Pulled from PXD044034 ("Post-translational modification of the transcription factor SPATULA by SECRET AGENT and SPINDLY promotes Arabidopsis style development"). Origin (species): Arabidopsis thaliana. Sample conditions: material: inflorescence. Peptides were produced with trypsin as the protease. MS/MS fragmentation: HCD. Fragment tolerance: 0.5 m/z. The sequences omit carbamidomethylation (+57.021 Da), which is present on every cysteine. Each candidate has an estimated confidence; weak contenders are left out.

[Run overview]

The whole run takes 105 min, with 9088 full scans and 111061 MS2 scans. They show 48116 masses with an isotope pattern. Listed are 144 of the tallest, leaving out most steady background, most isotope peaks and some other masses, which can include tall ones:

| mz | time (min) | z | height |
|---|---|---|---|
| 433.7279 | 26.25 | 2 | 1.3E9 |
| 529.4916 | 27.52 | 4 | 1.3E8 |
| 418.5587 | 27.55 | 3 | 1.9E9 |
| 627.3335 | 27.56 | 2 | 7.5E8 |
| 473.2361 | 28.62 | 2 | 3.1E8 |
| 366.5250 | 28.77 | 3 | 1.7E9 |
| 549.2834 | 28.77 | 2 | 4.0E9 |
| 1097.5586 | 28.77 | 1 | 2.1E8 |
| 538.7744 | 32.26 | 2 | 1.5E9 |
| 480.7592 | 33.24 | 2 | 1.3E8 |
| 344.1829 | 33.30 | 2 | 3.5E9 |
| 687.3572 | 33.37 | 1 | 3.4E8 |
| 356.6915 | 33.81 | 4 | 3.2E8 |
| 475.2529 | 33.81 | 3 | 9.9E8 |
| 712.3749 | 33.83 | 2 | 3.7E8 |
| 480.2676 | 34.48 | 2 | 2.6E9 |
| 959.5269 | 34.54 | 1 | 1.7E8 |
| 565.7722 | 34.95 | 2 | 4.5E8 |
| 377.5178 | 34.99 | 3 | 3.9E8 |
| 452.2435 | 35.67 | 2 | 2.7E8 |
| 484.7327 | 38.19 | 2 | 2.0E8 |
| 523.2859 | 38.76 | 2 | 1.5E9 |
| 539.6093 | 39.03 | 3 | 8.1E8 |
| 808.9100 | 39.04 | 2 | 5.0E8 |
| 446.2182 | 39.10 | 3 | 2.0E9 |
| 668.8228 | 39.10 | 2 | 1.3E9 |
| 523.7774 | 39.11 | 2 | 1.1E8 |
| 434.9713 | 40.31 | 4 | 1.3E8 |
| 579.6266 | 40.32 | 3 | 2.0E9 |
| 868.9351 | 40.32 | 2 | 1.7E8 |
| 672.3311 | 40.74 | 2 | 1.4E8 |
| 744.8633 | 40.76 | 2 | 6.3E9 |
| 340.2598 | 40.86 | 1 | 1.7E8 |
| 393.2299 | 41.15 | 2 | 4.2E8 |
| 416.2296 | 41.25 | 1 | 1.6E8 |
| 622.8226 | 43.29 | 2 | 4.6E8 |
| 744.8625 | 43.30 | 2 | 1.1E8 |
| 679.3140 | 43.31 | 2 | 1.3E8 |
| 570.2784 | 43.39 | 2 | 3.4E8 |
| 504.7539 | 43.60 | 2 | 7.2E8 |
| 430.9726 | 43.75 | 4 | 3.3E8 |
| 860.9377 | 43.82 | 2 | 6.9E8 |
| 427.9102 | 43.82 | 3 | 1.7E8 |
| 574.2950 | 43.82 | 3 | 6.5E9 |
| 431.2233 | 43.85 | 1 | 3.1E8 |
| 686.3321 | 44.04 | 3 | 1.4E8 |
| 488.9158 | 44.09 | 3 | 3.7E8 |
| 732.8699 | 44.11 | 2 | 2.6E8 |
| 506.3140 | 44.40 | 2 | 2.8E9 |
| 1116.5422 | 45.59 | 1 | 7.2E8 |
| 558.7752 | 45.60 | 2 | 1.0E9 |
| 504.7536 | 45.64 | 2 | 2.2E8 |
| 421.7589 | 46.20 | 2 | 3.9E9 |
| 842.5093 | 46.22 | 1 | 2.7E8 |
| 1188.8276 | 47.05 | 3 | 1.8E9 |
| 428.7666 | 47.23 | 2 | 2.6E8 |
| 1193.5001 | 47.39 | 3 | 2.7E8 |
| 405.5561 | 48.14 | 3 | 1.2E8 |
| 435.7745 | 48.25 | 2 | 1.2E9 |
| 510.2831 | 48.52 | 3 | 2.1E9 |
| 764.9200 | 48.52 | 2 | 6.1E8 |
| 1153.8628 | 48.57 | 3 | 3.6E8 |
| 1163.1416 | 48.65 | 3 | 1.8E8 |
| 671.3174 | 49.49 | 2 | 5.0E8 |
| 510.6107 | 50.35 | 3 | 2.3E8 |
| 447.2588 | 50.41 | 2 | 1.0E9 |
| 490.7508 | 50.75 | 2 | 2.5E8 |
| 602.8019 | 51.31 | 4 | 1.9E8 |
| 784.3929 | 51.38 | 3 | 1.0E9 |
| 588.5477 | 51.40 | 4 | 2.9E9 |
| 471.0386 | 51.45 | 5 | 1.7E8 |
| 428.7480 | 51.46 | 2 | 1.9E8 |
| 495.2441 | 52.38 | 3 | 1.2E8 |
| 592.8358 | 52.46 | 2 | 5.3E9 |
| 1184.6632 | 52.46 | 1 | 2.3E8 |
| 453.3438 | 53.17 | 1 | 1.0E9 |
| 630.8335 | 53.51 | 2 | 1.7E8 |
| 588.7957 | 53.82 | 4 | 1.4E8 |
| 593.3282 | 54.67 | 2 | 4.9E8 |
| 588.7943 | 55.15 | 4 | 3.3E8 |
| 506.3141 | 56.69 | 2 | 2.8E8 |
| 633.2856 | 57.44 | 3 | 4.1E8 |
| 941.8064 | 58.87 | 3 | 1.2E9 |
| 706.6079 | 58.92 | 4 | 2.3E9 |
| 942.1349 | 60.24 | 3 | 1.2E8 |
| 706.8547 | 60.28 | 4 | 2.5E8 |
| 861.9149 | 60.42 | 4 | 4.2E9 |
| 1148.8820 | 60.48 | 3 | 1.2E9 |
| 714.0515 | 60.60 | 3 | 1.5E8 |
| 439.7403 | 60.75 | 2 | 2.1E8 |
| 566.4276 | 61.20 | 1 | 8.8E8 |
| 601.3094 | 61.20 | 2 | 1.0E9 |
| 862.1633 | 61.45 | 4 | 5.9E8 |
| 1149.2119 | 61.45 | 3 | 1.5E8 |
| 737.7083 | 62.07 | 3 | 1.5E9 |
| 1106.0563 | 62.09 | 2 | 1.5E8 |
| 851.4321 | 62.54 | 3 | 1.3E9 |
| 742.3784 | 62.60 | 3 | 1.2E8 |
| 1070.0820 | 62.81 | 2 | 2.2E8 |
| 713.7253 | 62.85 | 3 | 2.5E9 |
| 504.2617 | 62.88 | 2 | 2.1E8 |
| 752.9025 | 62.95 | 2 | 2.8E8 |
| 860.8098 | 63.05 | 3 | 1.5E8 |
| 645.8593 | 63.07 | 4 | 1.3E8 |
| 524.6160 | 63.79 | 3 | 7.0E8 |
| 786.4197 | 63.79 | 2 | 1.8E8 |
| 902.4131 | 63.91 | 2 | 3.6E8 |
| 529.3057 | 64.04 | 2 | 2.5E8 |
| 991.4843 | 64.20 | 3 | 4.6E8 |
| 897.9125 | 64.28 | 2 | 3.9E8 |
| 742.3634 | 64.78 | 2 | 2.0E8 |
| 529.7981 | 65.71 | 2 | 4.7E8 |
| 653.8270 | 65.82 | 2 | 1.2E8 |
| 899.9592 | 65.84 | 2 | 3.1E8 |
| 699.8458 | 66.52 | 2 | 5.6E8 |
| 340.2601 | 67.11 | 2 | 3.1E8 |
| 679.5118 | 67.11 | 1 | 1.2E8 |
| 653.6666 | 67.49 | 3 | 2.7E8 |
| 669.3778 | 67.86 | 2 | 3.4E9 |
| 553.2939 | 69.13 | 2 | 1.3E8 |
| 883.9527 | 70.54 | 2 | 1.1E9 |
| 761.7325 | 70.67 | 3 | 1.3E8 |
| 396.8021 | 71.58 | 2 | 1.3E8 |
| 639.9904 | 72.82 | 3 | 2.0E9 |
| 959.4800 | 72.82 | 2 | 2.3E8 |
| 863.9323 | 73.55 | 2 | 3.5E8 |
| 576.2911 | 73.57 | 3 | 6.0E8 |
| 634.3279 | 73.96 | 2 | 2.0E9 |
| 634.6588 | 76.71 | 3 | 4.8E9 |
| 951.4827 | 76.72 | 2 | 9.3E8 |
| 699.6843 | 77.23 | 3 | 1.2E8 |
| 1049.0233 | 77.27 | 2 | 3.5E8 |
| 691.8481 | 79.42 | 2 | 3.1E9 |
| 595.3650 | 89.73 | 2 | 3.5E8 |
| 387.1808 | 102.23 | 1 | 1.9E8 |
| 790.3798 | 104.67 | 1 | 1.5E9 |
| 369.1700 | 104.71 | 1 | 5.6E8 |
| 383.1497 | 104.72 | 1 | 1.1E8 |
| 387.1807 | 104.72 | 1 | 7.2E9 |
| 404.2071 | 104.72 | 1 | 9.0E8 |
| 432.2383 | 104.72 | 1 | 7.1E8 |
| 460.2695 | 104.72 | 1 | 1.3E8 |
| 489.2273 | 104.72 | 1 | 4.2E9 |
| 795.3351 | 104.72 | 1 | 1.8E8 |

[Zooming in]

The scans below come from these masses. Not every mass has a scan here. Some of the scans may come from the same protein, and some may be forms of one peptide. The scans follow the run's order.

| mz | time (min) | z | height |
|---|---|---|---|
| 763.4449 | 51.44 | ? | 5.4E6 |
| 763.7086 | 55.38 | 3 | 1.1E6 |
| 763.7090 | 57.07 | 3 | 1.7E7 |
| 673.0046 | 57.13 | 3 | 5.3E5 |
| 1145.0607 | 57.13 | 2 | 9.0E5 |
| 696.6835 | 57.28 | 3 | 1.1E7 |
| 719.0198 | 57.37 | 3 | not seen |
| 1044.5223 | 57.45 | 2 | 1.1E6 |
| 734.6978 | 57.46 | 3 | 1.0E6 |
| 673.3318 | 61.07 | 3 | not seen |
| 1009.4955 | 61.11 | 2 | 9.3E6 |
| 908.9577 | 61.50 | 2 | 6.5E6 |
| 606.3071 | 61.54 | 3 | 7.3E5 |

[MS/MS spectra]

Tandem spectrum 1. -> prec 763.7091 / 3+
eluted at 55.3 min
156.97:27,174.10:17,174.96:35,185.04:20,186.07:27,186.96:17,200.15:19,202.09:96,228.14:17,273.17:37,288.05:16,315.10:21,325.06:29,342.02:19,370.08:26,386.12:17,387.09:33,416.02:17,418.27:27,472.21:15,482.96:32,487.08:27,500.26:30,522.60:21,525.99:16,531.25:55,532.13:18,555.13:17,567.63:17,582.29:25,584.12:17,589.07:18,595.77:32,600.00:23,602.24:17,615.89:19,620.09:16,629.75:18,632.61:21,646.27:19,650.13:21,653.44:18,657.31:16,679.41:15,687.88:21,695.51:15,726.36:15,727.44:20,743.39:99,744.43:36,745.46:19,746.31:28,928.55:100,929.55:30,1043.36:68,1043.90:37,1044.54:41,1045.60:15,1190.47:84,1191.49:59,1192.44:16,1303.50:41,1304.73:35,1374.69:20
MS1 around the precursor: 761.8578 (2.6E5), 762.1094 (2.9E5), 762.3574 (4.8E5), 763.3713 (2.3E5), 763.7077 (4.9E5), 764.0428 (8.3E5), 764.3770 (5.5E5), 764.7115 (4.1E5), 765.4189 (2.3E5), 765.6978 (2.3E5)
Suggested sequence: SNANITGEQALFDGQPDLKDR (99%)
Peak annotations: 174.10: a(2), 174.96: y(1), 185.04: b(2)-NH3, 202.09: b(2), 273.17: b(3), 370.08: b(4)-NH3, 387.09: b(4), 418.27: y(3), 472.21: a(5), 500.26: b(5), 531.25: y(4), 532.13: y(4) isotope, 595.77: y(10)++, 646.27: y(5), 687.88: y(12)++, 726.36: y(6)-NH3, 743.39: y(6), 744.43: y(6) isotope, 928.55: y(8), 929.55: y(8) isotope, 1043.36: y(9), 1190.47: y(10), 1191.49: y(10) isotope, 1303.50: y(11), 1374.69: y(12)

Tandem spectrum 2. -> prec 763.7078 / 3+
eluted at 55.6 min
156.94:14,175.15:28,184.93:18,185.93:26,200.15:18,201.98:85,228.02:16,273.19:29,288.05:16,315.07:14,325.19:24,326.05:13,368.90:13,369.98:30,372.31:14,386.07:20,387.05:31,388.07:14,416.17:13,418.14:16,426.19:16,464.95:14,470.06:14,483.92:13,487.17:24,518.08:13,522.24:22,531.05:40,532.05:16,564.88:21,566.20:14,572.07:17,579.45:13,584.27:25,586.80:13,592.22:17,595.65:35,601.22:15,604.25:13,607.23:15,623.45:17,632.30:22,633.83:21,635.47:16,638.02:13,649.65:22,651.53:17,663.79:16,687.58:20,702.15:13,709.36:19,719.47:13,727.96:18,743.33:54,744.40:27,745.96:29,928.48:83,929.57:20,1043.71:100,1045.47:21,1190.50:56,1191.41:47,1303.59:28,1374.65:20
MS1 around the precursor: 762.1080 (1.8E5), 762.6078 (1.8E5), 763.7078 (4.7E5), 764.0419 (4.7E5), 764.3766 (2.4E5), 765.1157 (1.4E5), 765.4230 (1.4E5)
Same precursor as scan 1 and at about the same time. The peaks in common include scan 1's y(3), y(4), y(6), y(8), y(10), y(10)++, y(11) and y(12).
Suggested sequence: SNANITGEQALFDGQPDLKDR (99%)
Peak annotations: 175.15: y(1), 201.98: b(2), 369.98: b(4)-NH3, 372.31: y(6)++, 387.05: b(4), 418.14: y(3), 464.95: y(8)++, 522.24: y(9)++, 531.05: y(4), 532.05: y(4) isotope, 584.27: b(6)-NH3, 595.65: y(10)++, 601.22: b(6), 743.33: y(6), 744.40: y(6) isotope, 928.48: y(8), 929.57: y(8) isotope, 1190.50: y(10), 1191.41: y(10) isotope, 1303.59: y(11), 1374.65: y(12)

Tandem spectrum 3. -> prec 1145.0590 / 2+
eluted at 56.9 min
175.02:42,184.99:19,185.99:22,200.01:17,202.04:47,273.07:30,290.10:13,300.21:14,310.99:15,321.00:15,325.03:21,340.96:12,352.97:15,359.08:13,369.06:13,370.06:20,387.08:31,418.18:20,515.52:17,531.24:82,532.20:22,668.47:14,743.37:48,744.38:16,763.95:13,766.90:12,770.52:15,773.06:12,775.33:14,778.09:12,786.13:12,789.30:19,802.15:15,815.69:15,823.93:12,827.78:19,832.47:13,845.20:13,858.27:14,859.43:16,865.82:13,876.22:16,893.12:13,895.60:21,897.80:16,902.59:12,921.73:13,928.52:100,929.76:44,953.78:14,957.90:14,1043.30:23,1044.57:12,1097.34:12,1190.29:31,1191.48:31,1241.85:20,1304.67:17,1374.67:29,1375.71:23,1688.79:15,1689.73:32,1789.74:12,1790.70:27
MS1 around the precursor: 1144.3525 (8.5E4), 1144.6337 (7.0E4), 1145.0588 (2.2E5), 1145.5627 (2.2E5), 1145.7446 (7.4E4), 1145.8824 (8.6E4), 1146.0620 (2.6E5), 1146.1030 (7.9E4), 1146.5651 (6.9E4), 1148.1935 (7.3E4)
Same neutral mass as scan 2, at another charge. Shared peaks include that scan's b(2), b(4), y(1), y(3), y(4), y(6), y(8) and y(12).
Suggested sequence: SNANITGEQALFDGQPDLKDR (99%)
Peak annotations: 175.02: y(1), 184.99: b(2)-NH3, 202.04: b(2), 273.07: b(3), 290.10: y(2), 359.08: a(4), 369.06: b(4)-H2O, 370.06: b(4)-NH3, 387.08: b(4), 418.18: y(3), 531.24: y(4), 532.20: y(4) isotope, 743.37: y(6), 744.38: y(6) isotope, 895.60: y(16)++, 928.52: y(8), 1044.57: y(19)++, 1374.67: y(12), 1375.71: y(12) isotope, 1688.79: y(15), 1789.74: y(16)

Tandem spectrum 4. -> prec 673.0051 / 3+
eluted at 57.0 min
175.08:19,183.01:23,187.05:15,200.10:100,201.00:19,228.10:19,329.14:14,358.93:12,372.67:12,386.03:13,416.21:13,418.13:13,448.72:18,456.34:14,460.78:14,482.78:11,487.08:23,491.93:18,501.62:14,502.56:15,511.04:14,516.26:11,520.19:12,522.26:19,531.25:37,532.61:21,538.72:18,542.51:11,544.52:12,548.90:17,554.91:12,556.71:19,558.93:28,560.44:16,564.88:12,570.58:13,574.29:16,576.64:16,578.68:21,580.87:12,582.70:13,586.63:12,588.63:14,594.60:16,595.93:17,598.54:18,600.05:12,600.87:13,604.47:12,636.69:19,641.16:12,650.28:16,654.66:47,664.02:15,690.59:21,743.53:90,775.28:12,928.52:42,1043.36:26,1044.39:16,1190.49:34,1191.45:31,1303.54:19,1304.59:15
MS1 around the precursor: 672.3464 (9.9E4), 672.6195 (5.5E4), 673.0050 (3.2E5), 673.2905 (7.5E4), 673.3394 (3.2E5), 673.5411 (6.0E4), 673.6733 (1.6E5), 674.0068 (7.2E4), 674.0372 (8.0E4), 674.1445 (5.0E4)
Compared with scan 2, the neutral mass is about 272.11 Da lighter. Recurring here: that scan's y(3), y(4), y(6), y(8), y(9)++, y(10), y(10)++ and y(11). Shifted by that mass: that scan's b(6) to 329.14 (b(3) here).
Suggested sequence: NITGEQALFDGQPDLKDR (99%)
Peak annotations: 175.08: y(1), 200.10: a(2), 228.10: b(2), 329.14: b(3), 386.03: b(4), 418.13: y(3), 522.26: y(9)++, 531.25: y(4), 564.88: b(11)-H2O++, 595.93: y(10)++, 743.53: y(6), 928.52: y(8), 1043.36: y(9), 1044.39: y(9) isotope, 1190.49: y(10), 1191.45: y(10) isotope, 1303.54: y(11), 1304.59: y(11) isotope

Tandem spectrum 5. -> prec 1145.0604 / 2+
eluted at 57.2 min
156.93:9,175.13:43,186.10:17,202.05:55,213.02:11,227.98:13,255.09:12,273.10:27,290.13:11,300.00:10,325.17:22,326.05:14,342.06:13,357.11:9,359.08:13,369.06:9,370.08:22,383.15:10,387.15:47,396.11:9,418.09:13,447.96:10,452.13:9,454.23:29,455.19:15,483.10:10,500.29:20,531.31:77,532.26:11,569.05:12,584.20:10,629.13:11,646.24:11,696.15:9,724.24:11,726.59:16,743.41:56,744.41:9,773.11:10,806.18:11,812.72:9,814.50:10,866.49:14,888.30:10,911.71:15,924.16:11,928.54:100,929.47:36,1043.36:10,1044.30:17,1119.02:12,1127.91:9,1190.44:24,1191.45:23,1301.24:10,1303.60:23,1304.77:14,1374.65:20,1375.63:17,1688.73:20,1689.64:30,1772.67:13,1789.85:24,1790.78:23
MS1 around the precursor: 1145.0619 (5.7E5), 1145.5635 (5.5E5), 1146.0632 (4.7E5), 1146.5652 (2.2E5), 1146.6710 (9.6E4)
The same neutral mass as scan 1, at another charge, but 2 min later. The peaks in common include that scan's y(4), y(5), y(6), y(8), y(9), y(10), y(11) and y(12).
Suggested sequence: SNANITGEQALFDGQPDLKDR (99%)
Peak annotations: 175.13: y(1), 202.05: b(2), 255.09: b(3)-H2O, 273.10: b(3), 290.13: y(2), 359.08: a(4), 369.06: b(4)-H2O, 370.08: b(4)-NH3, 387.15: b(4), 418.09: y(3), 500.29: b(5), 531.31: y(4), 532.26: y(4) isotope, 584.20: b(6)-NH3, 646.24: y(5), 743.41: y(6), 744.41: y(6) isotope, 928.54: y(8), 929.47: y(8) isotope, 1043.36: y(9), 1190.44: y(10), 1191.45: y(10) isotope, 1303.60: y(11), 1304.77: y(11) isotope, 1374.65: y(12), 1375.63: y(12) isotope, 1688.73: y(15), 1789.85: y(16), 1790.78: y(16) isotope

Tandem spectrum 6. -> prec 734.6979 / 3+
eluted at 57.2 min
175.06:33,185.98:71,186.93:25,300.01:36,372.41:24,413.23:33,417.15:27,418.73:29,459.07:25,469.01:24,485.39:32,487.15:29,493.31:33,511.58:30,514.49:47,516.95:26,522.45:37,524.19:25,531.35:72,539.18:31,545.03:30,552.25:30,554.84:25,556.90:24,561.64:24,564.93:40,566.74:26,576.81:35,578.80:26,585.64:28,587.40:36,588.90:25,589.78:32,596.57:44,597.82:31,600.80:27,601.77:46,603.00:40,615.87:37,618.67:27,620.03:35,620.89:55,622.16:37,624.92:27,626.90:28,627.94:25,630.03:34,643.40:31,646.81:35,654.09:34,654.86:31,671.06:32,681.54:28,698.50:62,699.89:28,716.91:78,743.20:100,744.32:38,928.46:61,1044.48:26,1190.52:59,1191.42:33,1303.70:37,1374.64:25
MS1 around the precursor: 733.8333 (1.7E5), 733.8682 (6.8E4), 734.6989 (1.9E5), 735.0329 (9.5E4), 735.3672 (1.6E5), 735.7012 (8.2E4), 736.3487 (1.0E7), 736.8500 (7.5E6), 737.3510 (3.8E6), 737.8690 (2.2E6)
Compared with scan 2, the neutral mass is about 87.03 Da lighter. Shared peaks include scan 2's y(4), y(6), y(6)++, y(8), y(9)++, y(10), y(11) and y(12). Shifted by that mass: that scan's b(4) to 300.01 (b(3) here).
Suggested sequence: NANITGEQALFDGQPDLKDR (99%)
Peak annotations: 175.06: y(1), 185.98: b(2), 300.01: b(3), 372.41: y(6)++, 413.23: b(4), 459.07: y(12)+++, 522.45: y(9)++, 531.35: y(4), 545.03: y(14)+++, 743.20: y(6), 744.32: y(6) isotope, 928.46: y(8), 1044.48: y(19)++, 1190.52: y(10), 1191.42: y(10) isotope, 1303.70: y(11), 1374.64: y(12)

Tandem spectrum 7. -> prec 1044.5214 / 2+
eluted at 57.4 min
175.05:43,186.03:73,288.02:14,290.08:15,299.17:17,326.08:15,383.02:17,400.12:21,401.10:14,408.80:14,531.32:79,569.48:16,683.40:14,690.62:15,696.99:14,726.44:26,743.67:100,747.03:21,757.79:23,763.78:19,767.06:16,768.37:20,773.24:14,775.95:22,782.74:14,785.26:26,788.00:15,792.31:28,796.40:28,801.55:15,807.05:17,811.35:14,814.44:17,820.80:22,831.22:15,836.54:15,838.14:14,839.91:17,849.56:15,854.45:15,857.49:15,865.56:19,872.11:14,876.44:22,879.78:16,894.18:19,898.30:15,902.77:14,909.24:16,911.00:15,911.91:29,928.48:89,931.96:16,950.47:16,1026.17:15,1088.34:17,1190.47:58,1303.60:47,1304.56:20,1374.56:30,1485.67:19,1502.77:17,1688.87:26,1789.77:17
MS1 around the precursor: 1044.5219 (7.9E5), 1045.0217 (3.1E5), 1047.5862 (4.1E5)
Relative to scan 4, the neutral mass is about 71.03 Da heavier. The peaks in common include scan 4's y(1), y(4), y(6), y(8), y(10) and y(11). Shifted by that mass: scan 4's b(2) to 299.17 (b(3) here), b(3) to 400.12 (b(4) here).
Suggested sequence: ANITGEQALFDGQPDLKDR (99%)
Peak annotations: 175.05: y(1), 186.03: b(2), 290.08: y(2), 299.17: b(3), 383.02: b(4)-NH3, 400.12: b(4), 531.32: y(4), 743.67: y(6), 768.37: b(8)-NH3, 785.26: b(8), 854.45: y(7)-NH3, 898.30: b(9), 928.48: y(8), 1190.47: y(10), 1303.60: y(11), 1304.56: y(11) isotope, 1374.56: y(12), 1485.67: y(13)-NH3, 1502.77: y(13), 1688.87: y(15), 1789.77: y(16)

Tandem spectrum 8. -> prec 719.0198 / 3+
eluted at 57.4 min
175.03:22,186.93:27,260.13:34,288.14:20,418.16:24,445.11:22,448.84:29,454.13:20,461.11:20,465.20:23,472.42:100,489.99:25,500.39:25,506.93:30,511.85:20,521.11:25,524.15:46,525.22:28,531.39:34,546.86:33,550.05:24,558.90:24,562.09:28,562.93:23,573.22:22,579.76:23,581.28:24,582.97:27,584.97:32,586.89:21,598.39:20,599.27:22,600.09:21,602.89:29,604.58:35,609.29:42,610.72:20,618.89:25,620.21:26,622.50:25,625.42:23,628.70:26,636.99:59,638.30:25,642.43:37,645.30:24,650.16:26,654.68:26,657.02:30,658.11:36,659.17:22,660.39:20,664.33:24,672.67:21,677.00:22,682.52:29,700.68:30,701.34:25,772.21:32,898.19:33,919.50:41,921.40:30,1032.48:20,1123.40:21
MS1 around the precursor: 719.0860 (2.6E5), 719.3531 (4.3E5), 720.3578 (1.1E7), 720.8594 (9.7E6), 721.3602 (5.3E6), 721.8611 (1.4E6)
Suggested sequence: HSNANITGEQALFDGQPDLK (90%)
Peak annotations: 260.13: y(2), 472.42: y(4), 524.15: b(5), 618.89: b(12)++, 620.21: b(6)-NH3, 657.02: y(6), 772.21: y(7), 919.50: y(8), 1032.48: y(9), 1123.40: b(11)

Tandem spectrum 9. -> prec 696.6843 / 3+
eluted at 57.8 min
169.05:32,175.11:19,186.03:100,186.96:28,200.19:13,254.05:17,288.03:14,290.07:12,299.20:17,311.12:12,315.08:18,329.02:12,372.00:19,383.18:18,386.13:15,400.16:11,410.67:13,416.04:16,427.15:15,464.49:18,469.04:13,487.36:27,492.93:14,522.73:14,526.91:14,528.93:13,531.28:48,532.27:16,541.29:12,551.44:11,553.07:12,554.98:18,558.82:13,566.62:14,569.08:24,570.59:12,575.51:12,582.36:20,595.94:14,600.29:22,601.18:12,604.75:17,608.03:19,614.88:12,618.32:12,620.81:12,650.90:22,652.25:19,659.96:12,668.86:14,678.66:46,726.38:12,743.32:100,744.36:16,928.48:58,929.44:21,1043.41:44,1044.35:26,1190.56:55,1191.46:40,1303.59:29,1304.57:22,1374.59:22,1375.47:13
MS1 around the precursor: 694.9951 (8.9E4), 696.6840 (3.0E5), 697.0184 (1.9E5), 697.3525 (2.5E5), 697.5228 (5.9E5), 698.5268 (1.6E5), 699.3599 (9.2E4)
Same neutral mass as scan 7, in a different charge state and at about the same time. Shared peaks include that scan's y(1), y(2), y(4), y(6), y(8), y(10), y(11) and y(12).
Suggested sequence: ANITGEQALFDGQPDLKDR (99%)
Peak annotations: 169.05: b(2)-NH3, 175.11: y(1), 186.03: b(2), 290.07: y(2), 299.20: b(3), 383.18: b(4)-NH3, 400.16: b(4), 522.73: y(9)++, 531.28: y(4), 532.27: y(4) isotope, 595.94: y(10)++, 600.29: b(12)-H2O++, 652.25: y(11)++, 743.32: y(6), 744.36: y(6) isotope, 928.48: y(8), 929.44: y(8) isotope, 1043.41: y(9), 1044.35: y(9) isotope, 1190.56: y(10), 1191.46: y(10) isotope, 1303.59: y(11), 1304.57: y(11) isotope, 1374.59: y(12), 1375.47: y(12) isotope

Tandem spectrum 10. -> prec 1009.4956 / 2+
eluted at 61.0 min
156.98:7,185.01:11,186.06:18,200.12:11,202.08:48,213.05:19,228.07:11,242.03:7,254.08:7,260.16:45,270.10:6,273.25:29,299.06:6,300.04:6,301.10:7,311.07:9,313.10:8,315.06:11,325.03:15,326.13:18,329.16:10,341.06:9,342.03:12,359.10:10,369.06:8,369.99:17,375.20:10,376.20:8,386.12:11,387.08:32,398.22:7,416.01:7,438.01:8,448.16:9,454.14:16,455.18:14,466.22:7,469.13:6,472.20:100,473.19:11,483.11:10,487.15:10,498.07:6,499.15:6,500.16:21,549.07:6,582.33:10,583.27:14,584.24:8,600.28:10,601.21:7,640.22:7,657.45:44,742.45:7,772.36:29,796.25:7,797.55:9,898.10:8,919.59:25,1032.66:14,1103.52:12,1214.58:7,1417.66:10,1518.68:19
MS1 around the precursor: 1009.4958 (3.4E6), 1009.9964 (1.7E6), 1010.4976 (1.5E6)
Relative to scan 8, the neutral mass is about 137.06 Da lighter. Recurring here: that scan's y(2), y(4), y(6), y(7), y(8) and y(9). Moved by the same mass: scan 8's b(5) to 387.08 (b(4) here).
Suggested sequence: SNANITGEQALFDGQPDLK (99%)
Peak annotations: 185.01: b(2)-NH3, 202.08: b(2), 242.03: y(2)-H2O, 260.16: y(2), 273.25: b(3), 359.10: a(4), 369.06: b(4)-H2O, 369.99: b(4)-NH3, 375.20: y(3), 387.08: b(4), 454.14: y(4)-H2O, 472.20: y(4), 473.19: y(4) isotope, 483.11: b(5)-NH3, 500.16: b(5), 582.33: y(5)-H2O, 583.27: b(6)-H2O or y(5)-NH3, 600.28: y(5), 657.45: y(6), 772.36: y(7), 919.59: y(8), 1032.66: y(9), 1103.52: y(10), 1214.58: y(11)-NH3, 1417.66: y(13), 1518.68: y(14)

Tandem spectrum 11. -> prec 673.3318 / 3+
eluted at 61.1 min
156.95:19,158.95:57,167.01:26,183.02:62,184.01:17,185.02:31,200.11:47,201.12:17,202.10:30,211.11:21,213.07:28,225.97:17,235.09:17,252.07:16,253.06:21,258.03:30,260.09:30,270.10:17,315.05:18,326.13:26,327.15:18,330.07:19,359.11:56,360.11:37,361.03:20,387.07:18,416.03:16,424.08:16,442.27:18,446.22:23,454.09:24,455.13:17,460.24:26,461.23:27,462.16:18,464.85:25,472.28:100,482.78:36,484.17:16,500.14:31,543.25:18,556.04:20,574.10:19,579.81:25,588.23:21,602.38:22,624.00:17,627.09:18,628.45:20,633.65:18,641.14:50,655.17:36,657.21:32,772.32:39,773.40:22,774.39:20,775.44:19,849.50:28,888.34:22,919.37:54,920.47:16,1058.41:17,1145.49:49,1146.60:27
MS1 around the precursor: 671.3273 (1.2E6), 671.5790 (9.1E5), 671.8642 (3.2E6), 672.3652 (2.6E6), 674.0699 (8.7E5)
Same neutral mass as scan 10, at another charge and at about the same time. The peaks in common include that scan's b(2), b(4), b(5), y(2), y(4), y(6), y(7) and y(8).
Suggested sequence: SNANITGEQALFDGQPDLK (90%)
Peak annotations: 185.02: b(2)-NH3, 202.10: b(2), 260.09: y(2), 359.11: a(4), 387.07: b(4), 460.24: y(8)++, 472.28: y(4), 500.14: b(5), 624.00: b(12)++, 657.21: y(6), 772.32: y(7), 773.40: y(7) isotope, 919.37: y(8), 920.47: y(8) isotope

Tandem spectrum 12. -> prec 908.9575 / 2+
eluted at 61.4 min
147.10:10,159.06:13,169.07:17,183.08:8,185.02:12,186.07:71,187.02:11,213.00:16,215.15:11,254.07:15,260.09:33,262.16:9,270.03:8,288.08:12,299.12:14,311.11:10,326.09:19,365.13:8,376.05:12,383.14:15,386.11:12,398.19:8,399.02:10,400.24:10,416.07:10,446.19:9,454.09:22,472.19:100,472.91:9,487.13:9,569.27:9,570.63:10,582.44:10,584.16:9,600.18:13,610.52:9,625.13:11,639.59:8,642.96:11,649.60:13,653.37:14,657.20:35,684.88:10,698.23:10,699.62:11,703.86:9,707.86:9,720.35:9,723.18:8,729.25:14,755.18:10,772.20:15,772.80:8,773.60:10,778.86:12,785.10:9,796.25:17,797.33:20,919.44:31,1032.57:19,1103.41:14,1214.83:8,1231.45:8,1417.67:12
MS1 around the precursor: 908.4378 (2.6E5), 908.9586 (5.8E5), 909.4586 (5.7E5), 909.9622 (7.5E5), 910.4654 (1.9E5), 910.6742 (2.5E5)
Relative to scan 11, this peptide measures about 201.07 Da lighter. The peaks in common include that scan's y(2), y(4), y(6), y(7) and y(8). Shifted by that mass: that scan's b(4) to 186.07 (b(2) here), b(5) to 299.12 (b(3) here).
Suggested sequence: ANITGEQALFDGQPDLK (99%)
Peak annotations: 147.10: y(1), 169.07: b(2)-NH3, 186.07: b(2), 260.09: y(2), 299.12: b(3), 383.14: b(4)-NH3, 400.24: b(4), 454.09: y(4)-H2O, 472.19: y(4), 569.27: b(6)-NH3, 600.18: y(5), 657.20: y(6), 755.18: y(7)-NH3, 772.20: y(7), 919.44: y(8), 1032.57: y(9), 1103.41: y(10), 1231.45: y(11), 1417.67: y(13)

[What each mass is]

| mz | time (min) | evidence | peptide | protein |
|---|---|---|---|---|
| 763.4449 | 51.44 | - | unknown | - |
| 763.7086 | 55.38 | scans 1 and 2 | SNANITGEQALFDGQPDLKDR | SPT |
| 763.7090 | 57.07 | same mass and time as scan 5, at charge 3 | SNANITGEQALFDGQPDLKDR | SPT |
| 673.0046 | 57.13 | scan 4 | NITGEQALFDGQPDLKDR | SPT |
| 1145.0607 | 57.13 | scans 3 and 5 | SNANITGEQALFDGQPDLKDR | SPT |
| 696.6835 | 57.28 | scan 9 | ANITGEQALFDGQPDLKDR | SPT |
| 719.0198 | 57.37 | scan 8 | HSNANITGEQALFDGQPDLK | SPT |
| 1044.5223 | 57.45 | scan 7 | ANITGEQALFDGQPDLKDR | SPT |
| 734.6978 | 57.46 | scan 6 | NANITGEQALFDGQPDLKDR | SPT |
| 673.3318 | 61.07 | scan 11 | SNANITGEQALFDGQPDLK | SPT |
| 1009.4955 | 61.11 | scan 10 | SNANITGEQALFDGQPDLK | SPT |
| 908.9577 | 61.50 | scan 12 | ANITGEQALFDGQPDLK | SPT |
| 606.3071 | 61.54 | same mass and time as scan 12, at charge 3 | ANITGEQALFDGQPDLK | SPT |

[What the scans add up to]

- Scans 1, 2, 3, 4, 5, 6, 7, 8, 9, 10, 11 and 12: 7 peptides of Transcription factor SPATULA (SPT, Q9FUA4). These scans cover residues 350-371 of its 373 residues.